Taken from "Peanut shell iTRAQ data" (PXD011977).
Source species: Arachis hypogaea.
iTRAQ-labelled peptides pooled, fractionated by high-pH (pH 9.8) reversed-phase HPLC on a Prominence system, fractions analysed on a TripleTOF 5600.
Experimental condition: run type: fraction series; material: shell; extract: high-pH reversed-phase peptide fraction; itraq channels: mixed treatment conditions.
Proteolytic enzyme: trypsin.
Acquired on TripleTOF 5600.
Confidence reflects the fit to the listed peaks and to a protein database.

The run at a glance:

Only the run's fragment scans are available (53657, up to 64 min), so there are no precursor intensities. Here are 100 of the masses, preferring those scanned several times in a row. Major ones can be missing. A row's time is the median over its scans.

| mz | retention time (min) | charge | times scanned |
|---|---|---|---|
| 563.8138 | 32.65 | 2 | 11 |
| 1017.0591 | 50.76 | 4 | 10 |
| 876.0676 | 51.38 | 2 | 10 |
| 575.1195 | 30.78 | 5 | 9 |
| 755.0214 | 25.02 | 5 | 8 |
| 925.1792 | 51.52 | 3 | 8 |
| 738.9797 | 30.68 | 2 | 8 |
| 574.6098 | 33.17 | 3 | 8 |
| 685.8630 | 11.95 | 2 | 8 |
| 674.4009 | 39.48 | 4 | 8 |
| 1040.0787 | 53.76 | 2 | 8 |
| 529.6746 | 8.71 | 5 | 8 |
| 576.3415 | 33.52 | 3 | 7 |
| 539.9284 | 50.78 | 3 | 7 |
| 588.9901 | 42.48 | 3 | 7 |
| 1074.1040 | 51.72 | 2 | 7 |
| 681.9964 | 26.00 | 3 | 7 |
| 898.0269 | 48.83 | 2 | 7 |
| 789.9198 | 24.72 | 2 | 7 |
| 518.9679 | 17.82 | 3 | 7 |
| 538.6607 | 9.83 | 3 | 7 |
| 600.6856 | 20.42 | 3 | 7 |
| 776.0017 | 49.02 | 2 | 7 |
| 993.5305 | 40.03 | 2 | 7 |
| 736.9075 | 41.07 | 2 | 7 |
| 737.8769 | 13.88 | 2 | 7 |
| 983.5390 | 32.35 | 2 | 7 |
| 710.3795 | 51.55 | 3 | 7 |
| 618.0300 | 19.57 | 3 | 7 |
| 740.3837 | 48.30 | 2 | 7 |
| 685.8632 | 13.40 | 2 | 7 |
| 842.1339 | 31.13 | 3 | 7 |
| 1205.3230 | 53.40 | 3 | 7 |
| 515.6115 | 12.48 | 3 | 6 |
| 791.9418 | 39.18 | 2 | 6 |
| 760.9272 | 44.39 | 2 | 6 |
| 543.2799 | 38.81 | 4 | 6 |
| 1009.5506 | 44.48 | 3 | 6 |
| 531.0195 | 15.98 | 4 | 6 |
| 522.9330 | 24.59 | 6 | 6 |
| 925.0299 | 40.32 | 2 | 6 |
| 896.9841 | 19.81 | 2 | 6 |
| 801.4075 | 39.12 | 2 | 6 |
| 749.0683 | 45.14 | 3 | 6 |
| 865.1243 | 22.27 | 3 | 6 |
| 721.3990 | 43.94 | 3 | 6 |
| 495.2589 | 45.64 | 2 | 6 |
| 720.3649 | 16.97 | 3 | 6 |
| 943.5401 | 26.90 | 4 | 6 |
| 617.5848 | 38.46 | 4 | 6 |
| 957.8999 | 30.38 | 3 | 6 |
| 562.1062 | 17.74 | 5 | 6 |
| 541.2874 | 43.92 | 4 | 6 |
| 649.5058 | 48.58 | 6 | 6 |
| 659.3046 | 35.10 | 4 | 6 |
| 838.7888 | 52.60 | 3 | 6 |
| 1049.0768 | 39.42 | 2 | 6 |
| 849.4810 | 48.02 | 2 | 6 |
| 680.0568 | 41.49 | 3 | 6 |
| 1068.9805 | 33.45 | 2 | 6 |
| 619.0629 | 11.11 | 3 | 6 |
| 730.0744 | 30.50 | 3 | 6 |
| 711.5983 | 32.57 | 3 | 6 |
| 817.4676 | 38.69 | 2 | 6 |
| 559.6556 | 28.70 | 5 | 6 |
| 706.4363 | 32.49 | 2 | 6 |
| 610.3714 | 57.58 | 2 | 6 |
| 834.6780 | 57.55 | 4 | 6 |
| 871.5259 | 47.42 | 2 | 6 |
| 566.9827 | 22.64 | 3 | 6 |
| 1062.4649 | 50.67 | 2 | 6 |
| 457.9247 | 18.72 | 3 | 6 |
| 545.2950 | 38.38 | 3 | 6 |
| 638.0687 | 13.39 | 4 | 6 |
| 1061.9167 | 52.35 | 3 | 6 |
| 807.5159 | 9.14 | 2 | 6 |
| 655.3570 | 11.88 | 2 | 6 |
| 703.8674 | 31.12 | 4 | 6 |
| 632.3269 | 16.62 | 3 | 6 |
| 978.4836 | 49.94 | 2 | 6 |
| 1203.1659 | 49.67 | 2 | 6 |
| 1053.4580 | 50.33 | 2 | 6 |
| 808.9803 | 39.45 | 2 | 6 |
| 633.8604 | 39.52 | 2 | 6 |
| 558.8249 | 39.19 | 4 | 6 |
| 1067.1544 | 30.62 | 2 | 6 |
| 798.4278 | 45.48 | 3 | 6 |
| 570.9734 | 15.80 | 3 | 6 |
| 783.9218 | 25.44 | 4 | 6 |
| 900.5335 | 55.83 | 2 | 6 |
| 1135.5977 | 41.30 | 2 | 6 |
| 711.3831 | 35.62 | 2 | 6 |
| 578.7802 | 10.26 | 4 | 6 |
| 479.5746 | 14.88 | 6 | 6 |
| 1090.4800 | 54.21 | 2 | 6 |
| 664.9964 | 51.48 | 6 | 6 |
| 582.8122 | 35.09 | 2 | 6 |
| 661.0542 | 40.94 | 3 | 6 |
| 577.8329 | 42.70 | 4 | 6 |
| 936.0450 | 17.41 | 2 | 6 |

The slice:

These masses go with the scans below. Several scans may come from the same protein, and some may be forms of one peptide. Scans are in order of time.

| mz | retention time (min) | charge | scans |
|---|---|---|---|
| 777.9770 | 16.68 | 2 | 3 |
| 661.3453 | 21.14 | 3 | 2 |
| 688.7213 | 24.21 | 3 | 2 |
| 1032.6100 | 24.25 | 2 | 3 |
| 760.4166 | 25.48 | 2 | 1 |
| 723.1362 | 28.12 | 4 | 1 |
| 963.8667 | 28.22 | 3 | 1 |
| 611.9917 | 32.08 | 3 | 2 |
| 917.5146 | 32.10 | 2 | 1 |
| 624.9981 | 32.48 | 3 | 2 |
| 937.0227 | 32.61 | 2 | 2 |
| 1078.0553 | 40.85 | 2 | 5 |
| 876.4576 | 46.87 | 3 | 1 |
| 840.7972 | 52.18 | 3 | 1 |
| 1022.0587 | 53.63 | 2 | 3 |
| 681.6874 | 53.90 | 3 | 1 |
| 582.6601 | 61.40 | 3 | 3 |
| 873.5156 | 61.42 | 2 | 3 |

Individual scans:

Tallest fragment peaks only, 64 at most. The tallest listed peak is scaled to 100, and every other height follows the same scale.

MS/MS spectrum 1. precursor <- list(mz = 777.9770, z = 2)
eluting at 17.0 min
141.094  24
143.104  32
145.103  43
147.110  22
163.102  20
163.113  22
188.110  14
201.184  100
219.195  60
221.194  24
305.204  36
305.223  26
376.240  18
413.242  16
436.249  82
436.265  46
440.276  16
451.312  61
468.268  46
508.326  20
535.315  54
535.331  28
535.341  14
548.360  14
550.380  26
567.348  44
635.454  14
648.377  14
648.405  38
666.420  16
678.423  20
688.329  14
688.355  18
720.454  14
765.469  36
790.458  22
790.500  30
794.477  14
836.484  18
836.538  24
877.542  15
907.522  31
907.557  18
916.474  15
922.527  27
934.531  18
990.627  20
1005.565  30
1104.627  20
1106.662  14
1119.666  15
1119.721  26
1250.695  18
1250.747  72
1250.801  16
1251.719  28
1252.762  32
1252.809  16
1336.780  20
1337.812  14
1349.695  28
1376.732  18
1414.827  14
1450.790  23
Best hit: [iTRAQ8plex]-MVIAASGAVK[iTRAQ8plex] (99%)
Protein: mitochondrial processing peptidase (Ahy_A07g036377, A0A445CG04)
Identified fragments: 436.249 is b1 | 451.312 is y1 | 535.315 is b2 | 550.380 is y2 | 648.405 is b3 | 765.469 is y5 | 790.458 is b5 | 907.557 is y7 | 934.531 is b7 | 1005.565 is b8 | 1104.627 is b9 | 1119.721 is y9

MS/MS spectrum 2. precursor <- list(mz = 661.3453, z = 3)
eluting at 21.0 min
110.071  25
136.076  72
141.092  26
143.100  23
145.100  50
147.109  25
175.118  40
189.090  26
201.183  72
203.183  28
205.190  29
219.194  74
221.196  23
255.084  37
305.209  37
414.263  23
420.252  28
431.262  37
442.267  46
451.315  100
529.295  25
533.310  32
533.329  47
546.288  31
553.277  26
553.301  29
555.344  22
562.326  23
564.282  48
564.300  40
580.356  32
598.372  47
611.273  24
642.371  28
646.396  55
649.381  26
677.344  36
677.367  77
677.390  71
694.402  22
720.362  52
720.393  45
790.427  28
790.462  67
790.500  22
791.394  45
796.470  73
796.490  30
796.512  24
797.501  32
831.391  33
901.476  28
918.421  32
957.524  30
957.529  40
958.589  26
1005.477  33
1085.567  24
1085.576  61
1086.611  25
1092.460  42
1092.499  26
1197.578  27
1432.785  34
Best hit: [iTRAQ8plex]-LDLVSGSSQAGSSGGSLR (90%)
Protein: Cytochrome b561 and DOMON domain-containing protein (Ahy_B04g069602, A0A444ZD24)
Identified fragments: 175.118 is y1 | 305.209 is tag ion | 533.329 is b2 | 646.396 is b3 | 720.362 is y8 | 791.394 is y9

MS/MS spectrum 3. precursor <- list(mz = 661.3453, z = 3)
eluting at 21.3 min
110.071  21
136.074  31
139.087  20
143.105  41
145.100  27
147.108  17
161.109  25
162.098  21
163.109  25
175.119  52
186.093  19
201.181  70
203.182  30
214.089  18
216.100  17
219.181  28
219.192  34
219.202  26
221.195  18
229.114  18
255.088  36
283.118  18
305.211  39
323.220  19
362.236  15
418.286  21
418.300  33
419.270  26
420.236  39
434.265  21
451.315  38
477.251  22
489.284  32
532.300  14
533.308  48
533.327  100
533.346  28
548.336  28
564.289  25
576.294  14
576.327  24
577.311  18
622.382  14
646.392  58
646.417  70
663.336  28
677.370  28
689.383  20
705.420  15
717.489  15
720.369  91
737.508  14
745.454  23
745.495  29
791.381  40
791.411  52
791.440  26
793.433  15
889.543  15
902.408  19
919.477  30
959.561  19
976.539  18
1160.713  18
The same precursor as scan 2 and at about the same time. Shared peaks include scan 2's b2, y1, y8 and y9.
Best hit: [iTRAQ8plex]-LDLVSGSSQAGSSGGSLR (99%)
Protein: Cytochrome b561 and DOMON domain-containing protein (Ahy_B04g069602, A0A444ZD24)
Identified fragments: 175.119 is y1 | 216.100 is internal AGS | 418.300 is b1 | 489.284 is y5 | 533.327 is b2 | 576.327 is y6 | 646.417 is b3 | 663.336 is y7 | 717.489 is a4 | 720.369 is y8 | 745.495 is b4 | 791.411 is y9 | 889.543 is b6 | 919.477 is y10

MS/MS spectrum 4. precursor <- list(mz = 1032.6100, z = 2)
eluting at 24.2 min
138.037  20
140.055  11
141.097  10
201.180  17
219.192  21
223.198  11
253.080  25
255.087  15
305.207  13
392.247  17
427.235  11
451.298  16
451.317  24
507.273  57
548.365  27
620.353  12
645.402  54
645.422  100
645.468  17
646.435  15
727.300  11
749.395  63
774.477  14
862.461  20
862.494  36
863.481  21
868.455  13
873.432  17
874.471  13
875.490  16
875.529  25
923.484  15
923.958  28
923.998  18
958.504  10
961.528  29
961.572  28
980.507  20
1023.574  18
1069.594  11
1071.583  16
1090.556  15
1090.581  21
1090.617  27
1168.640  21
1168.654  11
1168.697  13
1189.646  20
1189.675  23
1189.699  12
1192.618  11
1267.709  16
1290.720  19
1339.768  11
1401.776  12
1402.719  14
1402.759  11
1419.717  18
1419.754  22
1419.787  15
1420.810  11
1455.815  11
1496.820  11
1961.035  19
Best hit: [iTRAQ8plex]-SDLEIVEVTEPPK[iTRAQ8plex] (99%)
Protein: Electron transfer flavoprotein alpha/beta-subunit N-terminal domain-containing protein (Ahy_B09g098079, A0A444XQN2)
Identified fragments: 392.247 is b1 | 451.317 is y1 | 507.273 is b2 | 548.365 is y2 | 620.353 is b3 | 645.422 is y3 | 749.395 is b4 | 774.477 is y4 | 862.494 is b5 | 875.529 is y5 | 1023.574 is precursor-H2O++ | 1090.581 is b7 | 1189.675 is b8 | 1290.720 is b9 | 1419.754 is b10

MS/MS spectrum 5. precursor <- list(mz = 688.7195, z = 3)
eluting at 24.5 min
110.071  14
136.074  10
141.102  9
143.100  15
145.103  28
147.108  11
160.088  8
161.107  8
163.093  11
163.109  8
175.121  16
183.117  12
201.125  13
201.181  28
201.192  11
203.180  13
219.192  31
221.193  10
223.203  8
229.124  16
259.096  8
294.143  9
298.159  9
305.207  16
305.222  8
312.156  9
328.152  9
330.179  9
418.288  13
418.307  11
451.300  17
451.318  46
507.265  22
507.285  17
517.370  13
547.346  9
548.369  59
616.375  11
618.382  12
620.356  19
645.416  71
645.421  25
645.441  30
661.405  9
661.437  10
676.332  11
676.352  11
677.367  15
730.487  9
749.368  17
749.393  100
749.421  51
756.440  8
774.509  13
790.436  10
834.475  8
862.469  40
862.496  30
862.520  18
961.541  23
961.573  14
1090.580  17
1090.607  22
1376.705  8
Same neutral mass as scan 4, in a different charge state and at about the same time. Recurring here: that scan's b2, b3, b4, b7, y1, y2 and y3.
Best hit: [iTRAQ8plex]-SDLEIVEVTEPPK[iTRAQ8plex] (99%)
Protein: Electron transfer flavoprotein alpha/beta-subunit N-terminal domain-containing protein (Ahy_B09g098079, A0A444XQN2)
Identified fragments: 451.318 is y1 | 507.265 is b2 | 548.369 is y2 | 620.356 is b3 | 645.421 is y3 | 749.393 is b4 | 756.440 is y4-H2O | 862.469 is b5 | 961.541 is b6 | 1090.580 is b7

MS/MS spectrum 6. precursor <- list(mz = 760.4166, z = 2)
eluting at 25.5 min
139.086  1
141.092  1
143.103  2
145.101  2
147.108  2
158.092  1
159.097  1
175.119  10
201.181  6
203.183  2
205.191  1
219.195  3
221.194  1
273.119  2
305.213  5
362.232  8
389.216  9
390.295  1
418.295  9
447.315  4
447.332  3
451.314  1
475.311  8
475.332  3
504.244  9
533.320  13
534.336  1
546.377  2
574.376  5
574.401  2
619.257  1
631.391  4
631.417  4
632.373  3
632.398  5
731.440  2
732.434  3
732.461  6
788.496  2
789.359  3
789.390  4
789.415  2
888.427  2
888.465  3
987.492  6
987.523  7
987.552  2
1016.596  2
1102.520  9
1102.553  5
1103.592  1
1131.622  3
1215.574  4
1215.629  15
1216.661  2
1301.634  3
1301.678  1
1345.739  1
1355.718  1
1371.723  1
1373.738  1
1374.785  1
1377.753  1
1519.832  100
Best hit: [iTRAQ8plex]-IDVVGIDDVDR (99%)
Protein: Developmentally-regulated G-protein (Ahy_B09g095789, A0A444XHH6)
Identified fragments: 158.092 is y1-NH3 | 175.119 is y1 | 273.119 is y2-NH3 | 305.213 is tag ion | 389.216 is y3 | 390.295 is a1 | 418.295 is b1 | 504.244 is y4 | 533.320 is b2 | 619.257 is y5 | 632.398 is b3 | 788.496 is b5 | 789.359 is y7 | 888.427 is y8 | 987.523 is y9 | 1016.596 is b7 | 1102.553 is y10 | 1131.622 is b8 | 1345.739 is b10 | 1519.832 is precursor

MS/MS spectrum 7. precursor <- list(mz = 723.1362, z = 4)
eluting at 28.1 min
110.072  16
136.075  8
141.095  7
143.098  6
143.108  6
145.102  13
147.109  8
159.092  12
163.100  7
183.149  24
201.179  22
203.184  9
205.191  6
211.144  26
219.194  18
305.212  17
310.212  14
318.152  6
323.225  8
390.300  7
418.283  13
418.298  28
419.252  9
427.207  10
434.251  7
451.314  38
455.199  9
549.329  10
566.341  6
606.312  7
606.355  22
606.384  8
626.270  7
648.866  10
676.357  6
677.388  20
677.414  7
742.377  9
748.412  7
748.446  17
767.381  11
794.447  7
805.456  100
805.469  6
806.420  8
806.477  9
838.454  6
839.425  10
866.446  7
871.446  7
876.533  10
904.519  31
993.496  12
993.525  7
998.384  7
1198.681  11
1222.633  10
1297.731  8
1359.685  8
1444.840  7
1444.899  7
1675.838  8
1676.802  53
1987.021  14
Best hit: [iTRAQ8plex]-IMGAAGVPLVPGYHGNEQDIDK[iTRAQ8plex] (99%)
Protein: Methylcrotonoyl-CoA carboxylase subunit alpha (Ahy_A02g008765, A0A445EFE9)
Identified fragments: 110.072 is immonium H | 136.075 is immonium Y | 183.149 is internal PL-CO | 211.144 is internal PL | 305.212 is tag ion | 310.212 is internal VPL | 390.300 is a1 | 418.298 is b1 | 451.314 is y1 | 455.199 is internal PGYH | 549.329 is b2 | 566.341 is y2 | 606.355 is b3 | 677.388 is b4 | 748.446 is b5 | 794.447 is y4 | 805.456 is b6 | 904.519 is b7 | 993.525 is y15++ | 1222.633 is y8 | 1359.685 is y9 | 1676.802 is y12

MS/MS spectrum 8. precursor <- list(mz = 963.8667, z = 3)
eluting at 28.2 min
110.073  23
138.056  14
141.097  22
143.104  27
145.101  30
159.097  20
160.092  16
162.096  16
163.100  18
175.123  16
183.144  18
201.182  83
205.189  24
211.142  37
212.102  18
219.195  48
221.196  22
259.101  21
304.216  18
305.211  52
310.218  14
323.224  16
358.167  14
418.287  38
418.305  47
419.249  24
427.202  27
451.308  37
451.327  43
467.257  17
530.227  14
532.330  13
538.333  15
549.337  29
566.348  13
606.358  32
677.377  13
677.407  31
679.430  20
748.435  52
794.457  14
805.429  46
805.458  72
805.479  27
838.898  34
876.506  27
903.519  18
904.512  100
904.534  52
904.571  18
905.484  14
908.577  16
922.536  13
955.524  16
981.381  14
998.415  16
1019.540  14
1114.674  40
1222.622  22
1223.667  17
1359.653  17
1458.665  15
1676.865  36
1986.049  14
The same neutral mass as scan 7, at another charge and at about the same time. Recurring here: scan 7's b2, b3, b5, b6, b7, y2, y4 and y8.
Best hit: [iTRAQ8plex]-IMGAAGVPLVPGYHGNEQDIDK[iTRAQ8plex] (99%)
Protein: Methylcrotonoyl-CoA carboxylase subunit alpha (Ahy_A02g008765, A0A445EFE9)
Identified fragments: 110.073 is immonium H | 305.211 is tag ion | 451.327 is y1 | 549.337 is b2 | 566.348 is y2 | 606.358 is b3 | 677.407 is b4 | 679.430 is y3 | 748.435 is b5 | 794.457 is y4 | 805.458 is b6 | 904.512 is b7 | 905.484 is y5-NH3 | 1114.674 is b9 | 1222.622 is y8 | 1986.049 is y15

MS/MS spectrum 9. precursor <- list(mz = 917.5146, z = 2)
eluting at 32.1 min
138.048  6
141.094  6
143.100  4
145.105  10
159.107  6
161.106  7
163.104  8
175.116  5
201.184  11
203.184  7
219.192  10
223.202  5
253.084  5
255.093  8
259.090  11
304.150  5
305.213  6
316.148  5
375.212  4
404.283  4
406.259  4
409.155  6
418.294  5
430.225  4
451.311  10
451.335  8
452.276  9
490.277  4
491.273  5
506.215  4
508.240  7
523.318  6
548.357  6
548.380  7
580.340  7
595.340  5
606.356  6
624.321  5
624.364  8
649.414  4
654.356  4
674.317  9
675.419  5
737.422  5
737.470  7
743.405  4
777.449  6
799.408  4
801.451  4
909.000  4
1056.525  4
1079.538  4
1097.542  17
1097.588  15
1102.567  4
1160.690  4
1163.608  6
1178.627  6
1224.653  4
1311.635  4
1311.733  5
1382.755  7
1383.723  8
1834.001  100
Best hit: [iTRAQ8plex]-FATIPNVIPSEEGR (90%)
Protein: UDP-glycosyltransferase (Ahy_A07g032511, A0A445C723)
Identified fragments: 175.116 is y1 | 305.213 is tag ion | 452.276 is b1 | 523.318 is b2 | 606.356 is b3-H2O | 624.364 is b3 | 674.317 is y6 | 909.000 is precursor-NH3++ | 1079.538 is y10-H2O | 1097.542 is y10 | 1160.690 is b8

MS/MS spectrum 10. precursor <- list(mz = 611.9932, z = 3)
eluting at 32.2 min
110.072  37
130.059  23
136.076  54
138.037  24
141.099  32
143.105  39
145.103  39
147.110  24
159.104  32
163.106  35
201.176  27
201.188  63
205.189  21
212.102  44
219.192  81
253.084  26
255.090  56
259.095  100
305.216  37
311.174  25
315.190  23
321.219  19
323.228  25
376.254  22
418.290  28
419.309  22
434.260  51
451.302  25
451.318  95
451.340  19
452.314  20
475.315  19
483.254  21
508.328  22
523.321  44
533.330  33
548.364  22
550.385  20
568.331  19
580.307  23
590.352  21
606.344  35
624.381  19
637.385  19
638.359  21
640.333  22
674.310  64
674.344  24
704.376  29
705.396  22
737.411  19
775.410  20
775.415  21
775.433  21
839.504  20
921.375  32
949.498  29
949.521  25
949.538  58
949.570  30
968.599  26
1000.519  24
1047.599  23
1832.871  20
Best hit: [iTRAQ8plex]-FATIPNVIPSEEGR (65%); something else (35%)
Protein: UDP-glycosyltransferase (Ahy_A07g032511, A0A445C723), if the peptide is right
Identified fragments: 523.321 is b2 | 606.344 is b3-H2O | 674.310 is y6 | 1000.519 is y9 | 1047.599 is b7

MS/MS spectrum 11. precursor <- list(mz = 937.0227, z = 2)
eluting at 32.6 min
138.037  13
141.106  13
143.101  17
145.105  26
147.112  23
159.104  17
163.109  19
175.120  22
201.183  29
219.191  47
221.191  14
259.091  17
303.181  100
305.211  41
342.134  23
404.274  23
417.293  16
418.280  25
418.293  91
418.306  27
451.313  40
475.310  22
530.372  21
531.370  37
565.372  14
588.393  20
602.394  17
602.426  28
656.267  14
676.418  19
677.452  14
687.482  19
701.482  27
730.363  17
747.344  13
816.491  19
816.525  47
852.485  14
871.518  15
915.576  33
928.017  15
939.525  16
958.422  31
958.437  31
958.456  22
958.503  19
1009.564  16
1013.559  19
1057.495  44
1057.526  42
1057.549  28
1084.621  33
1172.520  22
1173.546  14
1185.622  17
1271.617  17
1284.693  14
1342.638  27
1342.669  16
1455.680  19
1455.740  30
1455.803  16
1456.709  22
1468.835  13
Best hit: [iTRAQ8plex]-LLAVDVPMASGPDQR (99%)
Protein: Import inner membrane translocase subunit (Ahy_A10g048863, A0A445B616)
Identified fragments: 175.120 is y1 | 303.181 is y2 | 305.211 is tag ion | 418.293 is b1 | 531.370 is b2 | 602.426 is b3 | 701.482 is b4 | 816.525 is b5 | 915.576 is b6 | 928.017 is precursor-H2O++ | 958.437 is y9 | 1057.495 is y10 | 1172.520 is y11 | 1271.617 is y12 | 1342.638 is y13 | 1455.740 is y14 | 1455.803 is b12

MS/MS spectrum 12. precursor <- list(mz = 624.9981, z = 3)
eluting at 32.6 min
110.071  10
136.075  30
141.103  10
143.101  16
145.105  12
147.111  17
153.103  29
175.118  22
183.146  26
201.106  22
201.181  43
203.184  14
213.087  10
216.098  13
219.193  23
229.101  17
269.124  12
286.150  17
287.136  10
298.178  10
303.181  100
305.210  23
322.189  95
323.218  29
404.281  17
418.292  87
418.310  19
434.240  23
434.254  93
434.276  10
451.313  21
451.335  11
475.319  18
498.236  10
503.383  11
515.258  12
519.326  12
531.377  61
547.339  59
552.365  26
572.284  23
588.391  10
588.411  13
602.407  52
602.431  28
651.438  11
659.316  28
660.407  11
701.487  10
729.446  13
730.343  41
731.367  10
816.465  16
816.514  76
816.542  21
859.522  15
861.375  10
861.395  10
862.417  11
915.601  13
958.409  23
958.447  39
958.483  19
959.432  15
The same neutral mass as scan 11, in a different charge state and at about the same time. The peaks in common include that scan's b1, b2, b4, b5, y1, y2 and y9.
Best hit: [iTRAQ8plex]-LLAVDVPMASGPDQR (99%)
Protein: Import inner membrane translocase subunit (Ahy_A10g048863, A0A445B616)
Identified fragments: 175.118 is y1 | 216.098 is internal ASG | 286.150 is y2-NH3 | 303.181 is y2 | 418.292 is b1 | 498.236 is y4-NH3 | 503.383 is a2 | 515.258 is y4 | 531.377 is b2 | 572.284 is y5 | 602.407 is b3 | 659.316 is y6 | 701.487 is b4 | 730.343 is y7 | 816.514 is b5 | 861.395 is y8 | 958.447 is y9

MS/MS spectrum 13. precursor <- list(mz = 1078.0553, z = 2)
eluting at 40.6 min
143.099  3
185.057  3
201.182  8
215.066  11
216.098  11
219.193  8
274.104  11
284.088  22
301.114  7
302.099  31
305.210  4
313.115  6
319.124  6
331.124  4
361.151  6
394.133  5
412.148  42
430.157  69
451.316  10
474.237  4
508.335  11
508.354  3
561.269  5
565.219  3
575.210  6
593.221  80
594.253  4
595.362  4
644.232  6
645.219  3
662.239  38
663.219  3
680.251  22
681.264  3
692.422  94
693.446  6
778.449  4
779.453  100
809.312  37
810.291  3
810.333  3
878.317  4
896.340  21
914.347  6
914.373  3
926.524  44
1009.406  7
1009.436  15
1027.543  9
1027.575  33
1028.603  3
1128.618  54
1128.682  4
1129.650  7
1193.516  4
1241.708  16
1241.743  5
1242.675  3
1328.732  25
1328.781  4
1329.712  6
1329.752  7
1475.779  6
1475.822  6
Best hit: none found

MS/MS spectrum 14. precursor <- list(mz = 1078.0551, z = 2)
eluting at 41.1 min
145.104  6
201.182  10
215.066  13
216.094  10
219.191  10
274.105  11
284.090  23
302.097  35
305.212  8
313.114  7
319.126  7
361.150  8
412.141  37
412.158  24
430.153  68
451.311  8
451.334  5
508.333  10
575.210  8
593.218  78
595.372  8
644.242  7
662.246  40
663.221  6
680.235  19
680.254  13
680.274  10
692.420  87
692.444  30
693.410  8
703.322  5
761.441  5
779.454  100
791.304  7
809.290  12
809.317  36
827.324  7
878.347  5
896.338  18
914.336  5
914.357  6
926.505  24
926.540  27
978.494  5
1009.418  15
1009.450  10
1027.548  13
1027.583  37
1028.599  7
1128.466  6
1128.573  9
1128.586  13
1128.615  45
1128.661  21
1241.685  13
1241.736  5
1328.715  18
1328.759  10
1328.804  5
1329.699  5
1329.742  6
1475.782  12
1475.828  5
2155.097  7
Best hit: [iTRAQ8plex]-MVESYLC[Carbamidomethyl]LM[Oxidation]LSGK[iTRAQ8plex] (30%); something else (70%)
Protein: 1,4-alpha-glucan-branching enzyme 1, chloroplastic/amyloplastic (Ahy_A02g005593, A0A445E7P5), if the peptide is right
Identified fragments: 305.212 is tag ion | 451.311 is y1 | 508.333 is y2 | 595.372 is y3 | 1027.548 is b6 | 1128.615 is y7 | 1241.685 is y8

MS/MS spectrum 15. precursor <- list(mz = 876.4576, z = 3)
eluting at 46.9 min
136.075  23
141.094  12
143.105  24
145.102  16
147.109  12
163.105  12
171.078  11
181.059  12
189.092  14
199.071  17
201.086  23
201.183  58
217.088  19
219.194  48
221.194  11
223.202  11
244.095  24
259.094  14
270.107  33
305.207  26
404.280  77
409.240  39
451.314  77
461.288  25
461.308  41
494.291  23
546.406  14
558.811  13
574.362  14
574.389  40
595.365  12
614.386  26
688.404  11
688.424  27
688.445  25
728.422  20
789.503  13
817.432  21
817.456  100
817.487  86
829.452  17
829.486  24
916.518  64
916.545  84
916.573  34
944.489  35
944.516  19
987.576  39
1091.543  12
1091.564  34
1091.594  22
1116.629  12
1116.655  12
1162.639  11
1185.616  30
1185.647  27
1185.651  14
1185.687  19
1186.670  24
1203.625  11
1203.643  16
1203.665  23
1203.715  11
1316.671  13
Best hit: [iTRAQ8plex]-VGINEVAESMMAFN[Deamidated]TNYK[iTRAQ8plex] (98%)
Protein: mitochondrial processing peptidase (Ahy_A07g036377, A0A445CG04)
Identified fragments: 136.075 is immonium Y | 201.086 is internal AE | 404.280 is b1 | 451.314 is y1 | 461.308 is b2 | 574.389 is b3 | 614.386 is y2 | 688.424 is b4 | 728.422 is y3 | 817.487 is b5 | 829.486 is y4 | 916.545 is b6 | 944.489 is y5 | 987.576 is b7 | 1091.564 is y6 | 1116.629 is b8 | 1185.647 is b9-H2O | 1203.643 is b9 | 1316.671 is b10-H2O

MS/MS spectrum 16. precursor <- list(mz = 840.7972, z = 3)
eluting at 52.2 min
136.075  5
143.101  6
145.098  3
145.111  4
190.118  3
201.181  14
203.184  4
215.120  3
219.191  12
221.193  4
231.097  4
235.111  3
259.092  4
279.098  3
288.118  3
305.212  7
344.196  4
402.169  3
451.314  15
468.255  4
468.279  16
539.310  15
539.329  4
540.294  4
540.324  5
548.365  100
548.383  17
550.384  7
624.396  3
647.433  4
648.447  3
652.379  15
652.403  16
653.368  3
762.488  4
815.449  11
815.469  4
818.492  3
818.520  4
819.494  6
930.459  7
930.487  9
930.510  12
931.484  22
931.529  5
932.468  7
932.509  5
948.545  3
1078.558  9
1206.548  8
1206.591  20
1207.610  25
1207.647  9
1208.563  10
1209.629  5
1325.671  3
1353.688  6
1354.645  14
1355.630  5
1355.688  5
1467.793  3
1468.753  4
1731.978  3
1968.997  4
Best hit: not identified

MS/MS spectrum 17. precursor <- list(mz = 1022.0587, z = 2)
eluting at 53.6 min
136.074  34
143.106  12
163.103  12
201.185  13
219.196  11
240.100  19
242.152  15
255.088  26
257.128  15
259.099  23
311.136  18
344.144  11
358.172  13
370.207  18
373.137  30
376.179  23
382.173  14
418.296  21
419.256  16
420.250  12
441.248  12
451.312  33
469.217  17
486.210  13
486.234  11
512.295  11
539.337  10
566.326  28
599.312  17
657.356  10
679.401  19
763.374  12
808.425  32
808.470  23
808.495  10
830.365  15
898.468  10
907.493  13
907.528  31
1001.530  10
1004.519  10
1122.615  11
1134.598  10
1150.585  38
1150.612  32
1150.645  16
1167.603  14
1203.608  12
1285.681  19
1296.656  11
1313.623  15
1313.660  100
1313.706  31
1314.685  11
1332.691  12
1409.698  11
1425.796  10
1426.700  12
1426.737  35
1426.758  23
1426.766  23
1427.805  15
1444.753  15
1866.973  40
Best hit: [iTRAQ8plex]-NFLEVDQYIIQQAAS (50%); [iTRAQ8plex]-NFLEVDQYLIQQAAS (50%)
I/L variants: identical fragment masses.
Protein: Bet v I/Major latex protein domain-containing protein (Ahy_A05g025363, A0A445D8I2)
Identified fragments, assuming the first: 136.074 is immonium Y | 344.144 is internal EVD | 358.172 is y4-H2O | 370.207 is internal IQQ | 376.179 is y4 | 419.256 is b1 | 441.248 is internal IQQA | 486.234 is y5-H2O | 566.326 is b2 | 599.312 is y6-H2O | 679.401 is b3 | 907.528 is b5 | 1004.519 is b6-H2O | 1122.615 is a7 | 1150.612 is b7 | 1285.681 is a8 | 1296.656 is b8-NH3 | 1313.660 is b8 | 1409.698 is b9-NH3 | 1426.758 is b9 | 1866.973 is b13

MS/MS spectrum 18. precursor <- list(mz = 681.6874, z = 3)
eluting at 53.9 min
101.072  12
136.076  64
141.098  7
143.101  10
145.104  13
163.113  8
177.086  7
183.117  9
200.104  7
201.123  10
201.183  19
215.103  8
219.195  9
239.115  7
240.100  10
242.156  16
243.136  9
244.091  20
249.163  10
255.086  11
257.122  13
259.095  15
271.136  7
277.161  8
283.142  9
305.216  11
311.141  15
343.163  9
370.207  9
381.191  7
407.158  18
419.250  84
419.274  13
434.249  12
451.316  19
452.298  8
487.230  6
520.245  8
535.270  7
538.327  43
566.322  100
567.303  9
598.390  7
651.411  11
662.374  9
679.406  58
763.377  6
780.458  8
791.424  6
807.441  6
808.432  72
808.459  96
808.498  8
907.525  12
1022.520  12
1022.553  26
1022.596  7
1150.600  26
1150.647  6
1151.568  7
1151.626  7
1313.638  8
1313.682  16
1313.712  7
Best hit: [iTRAQ8plex]-NFLEVDQYIIQQAAS (50%); [iTRAQ8plex]-NFLEVDQYLIQQAAS (50%)
I/L variants: identical fragment masses.
Protein: Bet v I/Major latex protein domain-containing protein (Ahy_A05g025363, A0A445D8I2)
Identified fragments, assuming the first: 101.072 is immonium Q | 136.076 is immonium Y | 177.086 is y2 | 200.104 is internal QA | 215.103 is internal VD | 244.091 is internal DQ | 257.122 is internal QQ | 343.163 is internal VDQ | 370.207 is internal IQQ | 407.158 is internal DQY | 419.250 is b1 | 538.327 is a2 | 566.322 is b2 | 651.411 is a3 | 662.374 is b3-NH3 | 679.406 is b3 | 780.458 is a4 | 791.424 is b4-NH3 | 808.459 is b4 | 907.525 is b5 | 1022.553 is b6 | 1150.600 is b7 | 1313.682 is b8

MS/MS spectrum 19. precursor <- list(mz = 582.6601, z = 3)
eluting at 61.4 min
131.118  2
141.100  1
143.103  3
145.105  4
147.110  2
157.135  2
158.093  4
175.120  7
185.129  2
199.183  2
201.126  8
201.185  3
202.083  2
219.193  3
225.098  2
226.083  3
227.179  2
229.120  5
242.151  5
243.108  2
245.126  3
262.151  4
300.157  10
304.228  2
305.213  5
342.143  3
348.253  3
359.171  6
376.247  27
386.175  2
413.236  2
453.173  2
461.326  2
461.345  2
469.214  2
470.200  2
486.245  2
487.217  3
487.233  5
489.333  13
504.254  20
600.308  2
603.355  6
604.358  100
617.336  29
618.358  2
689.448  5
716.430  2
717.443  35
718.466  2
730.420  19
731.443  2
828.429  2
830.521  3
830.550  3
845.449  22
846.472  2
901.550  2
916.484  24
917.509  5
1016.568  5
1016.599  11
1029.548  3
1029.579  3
Best hit: [iTRAQ8plex]-ALDILADILQNSR (99%)
Protein: mitochondrial processing peptidase (Ahy_A07g036377, A0A445CG04)
Identified fragments: 157.135 is internal LA-CO | 158.093 is y1-NH3 | 175.120 is y1 | 185.129 is internal LA | 202.083 is internal NS | 229.120 is internal LD | 242.151 is internal LQ | 243.108 is internal QN | 245.126 is y2-NH3 | 262.151 is y2 | 300.157 is internal LAD | 305.213 is tag ion | 348.253 is a1 | 359.171 is y3-NH3 | 376.247 is b1 | 413.236 is internal DILA | 461.345 is a2 | 486.245 is y4-H2O | 487.233 is y4-NH3 | 489.333 is b2 | 504.254 is y4 | 600.308 is y5-NH3 | 604.358 is b3 | 617.336 is y5 | 689.448 is a4 | 717.443 is b4 | 730.420 is y6 | 828.429 is y7-NH3 | 830.521 is b5 | 845.449 is y7 | 901.550 is b6 | 916.484 is y8 | 1016.599 is b7 | 1029.579 is y9

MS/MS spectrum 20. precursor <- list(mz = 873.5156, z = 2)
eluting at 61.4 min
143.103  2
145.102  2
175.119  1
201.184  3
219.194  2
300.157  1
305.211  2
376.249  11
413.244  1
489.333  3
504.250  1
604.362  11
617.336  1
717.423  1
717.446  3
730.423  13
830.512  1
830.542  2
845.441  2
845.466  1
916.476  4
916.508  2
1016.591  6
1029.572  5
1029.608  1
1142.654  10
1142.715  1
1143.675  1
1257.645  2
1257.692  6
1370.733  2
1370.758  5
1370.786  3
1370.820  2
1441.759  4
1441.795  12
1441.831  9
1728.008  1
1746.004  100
Same neutral mass as scan 19, at another charge and at about the same time. Recurring here: scan 19's b7, y1, y4, y5, y6, y7, y8 and y9.
Best hit: [iTRAQ8plex]-ALDILADILQNSR (99%)
Protein: mitochondrial processing peptidase (Ahy_A07g036377, A0A445CG04)
Identified fragments: 175.119 is y1 | 300.157 is internal LAD | 305.211 is tag ion | 376.249 is b1 | 489.333 is b2 | 504.250 is y4 | 604.362 is b3 | 617.336 is y5 | 717.446 is b4 | 730.423 is y6 | 830.542 is b5 | 845.441 is y7 | 916.476 is y8 | 1016.591 is b7 | 1029.572 is y9 | 1142.654 is y10 | 1257.692 is y11 | 1370.758 is y12 | 1370.820 is b10 | 1746.004 is precursor

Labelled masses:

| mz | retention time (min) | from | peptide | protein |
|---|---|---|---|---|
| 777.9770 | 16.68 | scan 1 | [iTRAQ8plex]-MVIAASGAVK[iTRAQ8plex] | mitochondrial processing peptidase (A0A445CG04) |
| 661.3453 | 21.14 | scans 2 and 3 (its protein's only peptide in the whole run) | [iTRAQ8plex]-LDLVSGSSQAGSSGGSLR | Cytochrome b561 and DOMON domain-containing protein (A0A444ZD24) (rests on one peptide) |
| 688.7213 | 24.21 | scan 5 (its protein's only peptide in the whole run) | [iTRAQ8plex]-SDLEIVEVTEPPK[iTRAQ8plex] | Electron transfer flavoprotein alpha/beta-subunit N-terminal domain-containing protein (A0A444XQN2) (rests on one peptide) |
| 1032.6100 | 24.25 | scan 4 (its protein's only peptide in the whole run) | [iTRAQ8plex]-SDLEIVEVTEPPK[iTRAQ8plex] | Electron transfer flavoprotein alpha/beta-subunit N-terminal domain-containing protein (A0A444XQN2) (rests on one peptide) |
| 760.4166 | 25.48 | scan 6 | [iTRAQ8plex]-IDVVGIDDVDR | Developmentally-regulated G-protein (A0A444XHH6) |
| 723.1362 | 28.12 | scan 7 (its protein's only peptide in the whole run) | [iTRAQ8plex]-IMGAAGVPLVPGYHGNEQDIDK[iTRAQ8plex] | Methylcrotonoyl-CoA carboxylase subunit alpha (A0A445EFE9) (rests on one peptide) |
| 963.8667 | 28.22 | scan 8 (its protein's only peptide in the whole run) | [iTRAQ8plex]-IMGAAGVPLVPGYHGNEQDIDK[iTRAQ8plex] | Methylcrotonoyl-CoA carboxylase subunit alpha (A0A445EFE9) (rests on one peptide) |
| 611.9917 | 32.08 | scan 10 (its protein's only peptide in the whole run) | [iTRAQ8plex]-FATIPNVIPSEEGR (uncertain) | UDP-glycosyltransferase (A0A445C723), if the peptide is right (rests on one peptide) |
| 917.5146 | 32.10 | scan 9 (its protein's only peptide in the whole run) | [iTRAQ8plex]-FATIPNVIPSEEGR | UDP-glycosyltransferase (A0A445C723) (rests on one peptide) |
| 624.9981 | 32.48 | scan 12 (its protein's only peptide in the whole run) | [iTRAQ8plex]-LLAVDVPMASGPDQR | Import inner membrane translocase subunit (A0A445B616) (rests on one peptide) |
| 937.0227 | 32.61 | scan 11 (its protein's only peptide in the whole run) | [iTRAQ8plex]-LLAVDVPMASGPDQR | Import inner membrane translocase subunit (A0A445B616) (rests on one peptide) |
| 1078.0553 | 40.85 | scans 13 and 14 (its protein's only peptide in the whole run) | [iTRAQ8plex]-MVESYLC[Carbamidomethyl]LM[Oxidation]LSGK[iTRAQ8plex] (only a guess) | 1,4-alpha-glucan-branching enzyme 1, chloroplastic/amyloplastic (A0A445E7P5), if the peptide is right (rests on one peptide) |
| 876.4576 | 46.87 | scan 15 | [iTRAQ8plex]-VGINEVAESMMAFN[Deamidated]TNYK[iTRAQ8plex] | mitochondrial processing peptidase (A0A445CG04) |
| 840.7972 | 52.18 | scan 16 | unassigned | - |
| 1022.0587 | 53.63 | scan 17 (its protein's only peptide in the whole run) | [iTRAQ8plex]-NFLEVDQYIIQQAAS (I or L uncertain) | Bet v I/Major latex protein domain-containing protein (A0A445D8I2) (rests on one peptide) |
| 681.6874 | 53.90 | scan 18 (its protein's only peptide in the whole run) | [iTRAQ8plex]-NFLEVDQYIIQQAAS (I or L uncertain) | Bet v I/Major latex protein domain-containing protein (A0A445D8I2) (rests on one peptide) |
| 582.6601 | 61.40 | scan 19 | [iTRAQ8plex]-ALDILADILQNSR | mitochondrial processing peptidase (A0A445CG04) |
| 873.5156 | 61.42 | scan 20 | [iTRAQ8plex]-ALDILADILQNSR | mitochondrial processing peptidase (A0A445CG04) |

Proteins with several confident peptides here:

- Scans 1, 15, 19 and 20: 3 peptides of mitochondrial processing peptidase (Ahy_A07g036377, A0A445CG04). These scans cover residues 192-204, 278-287 and 382-399 of its 530 residues.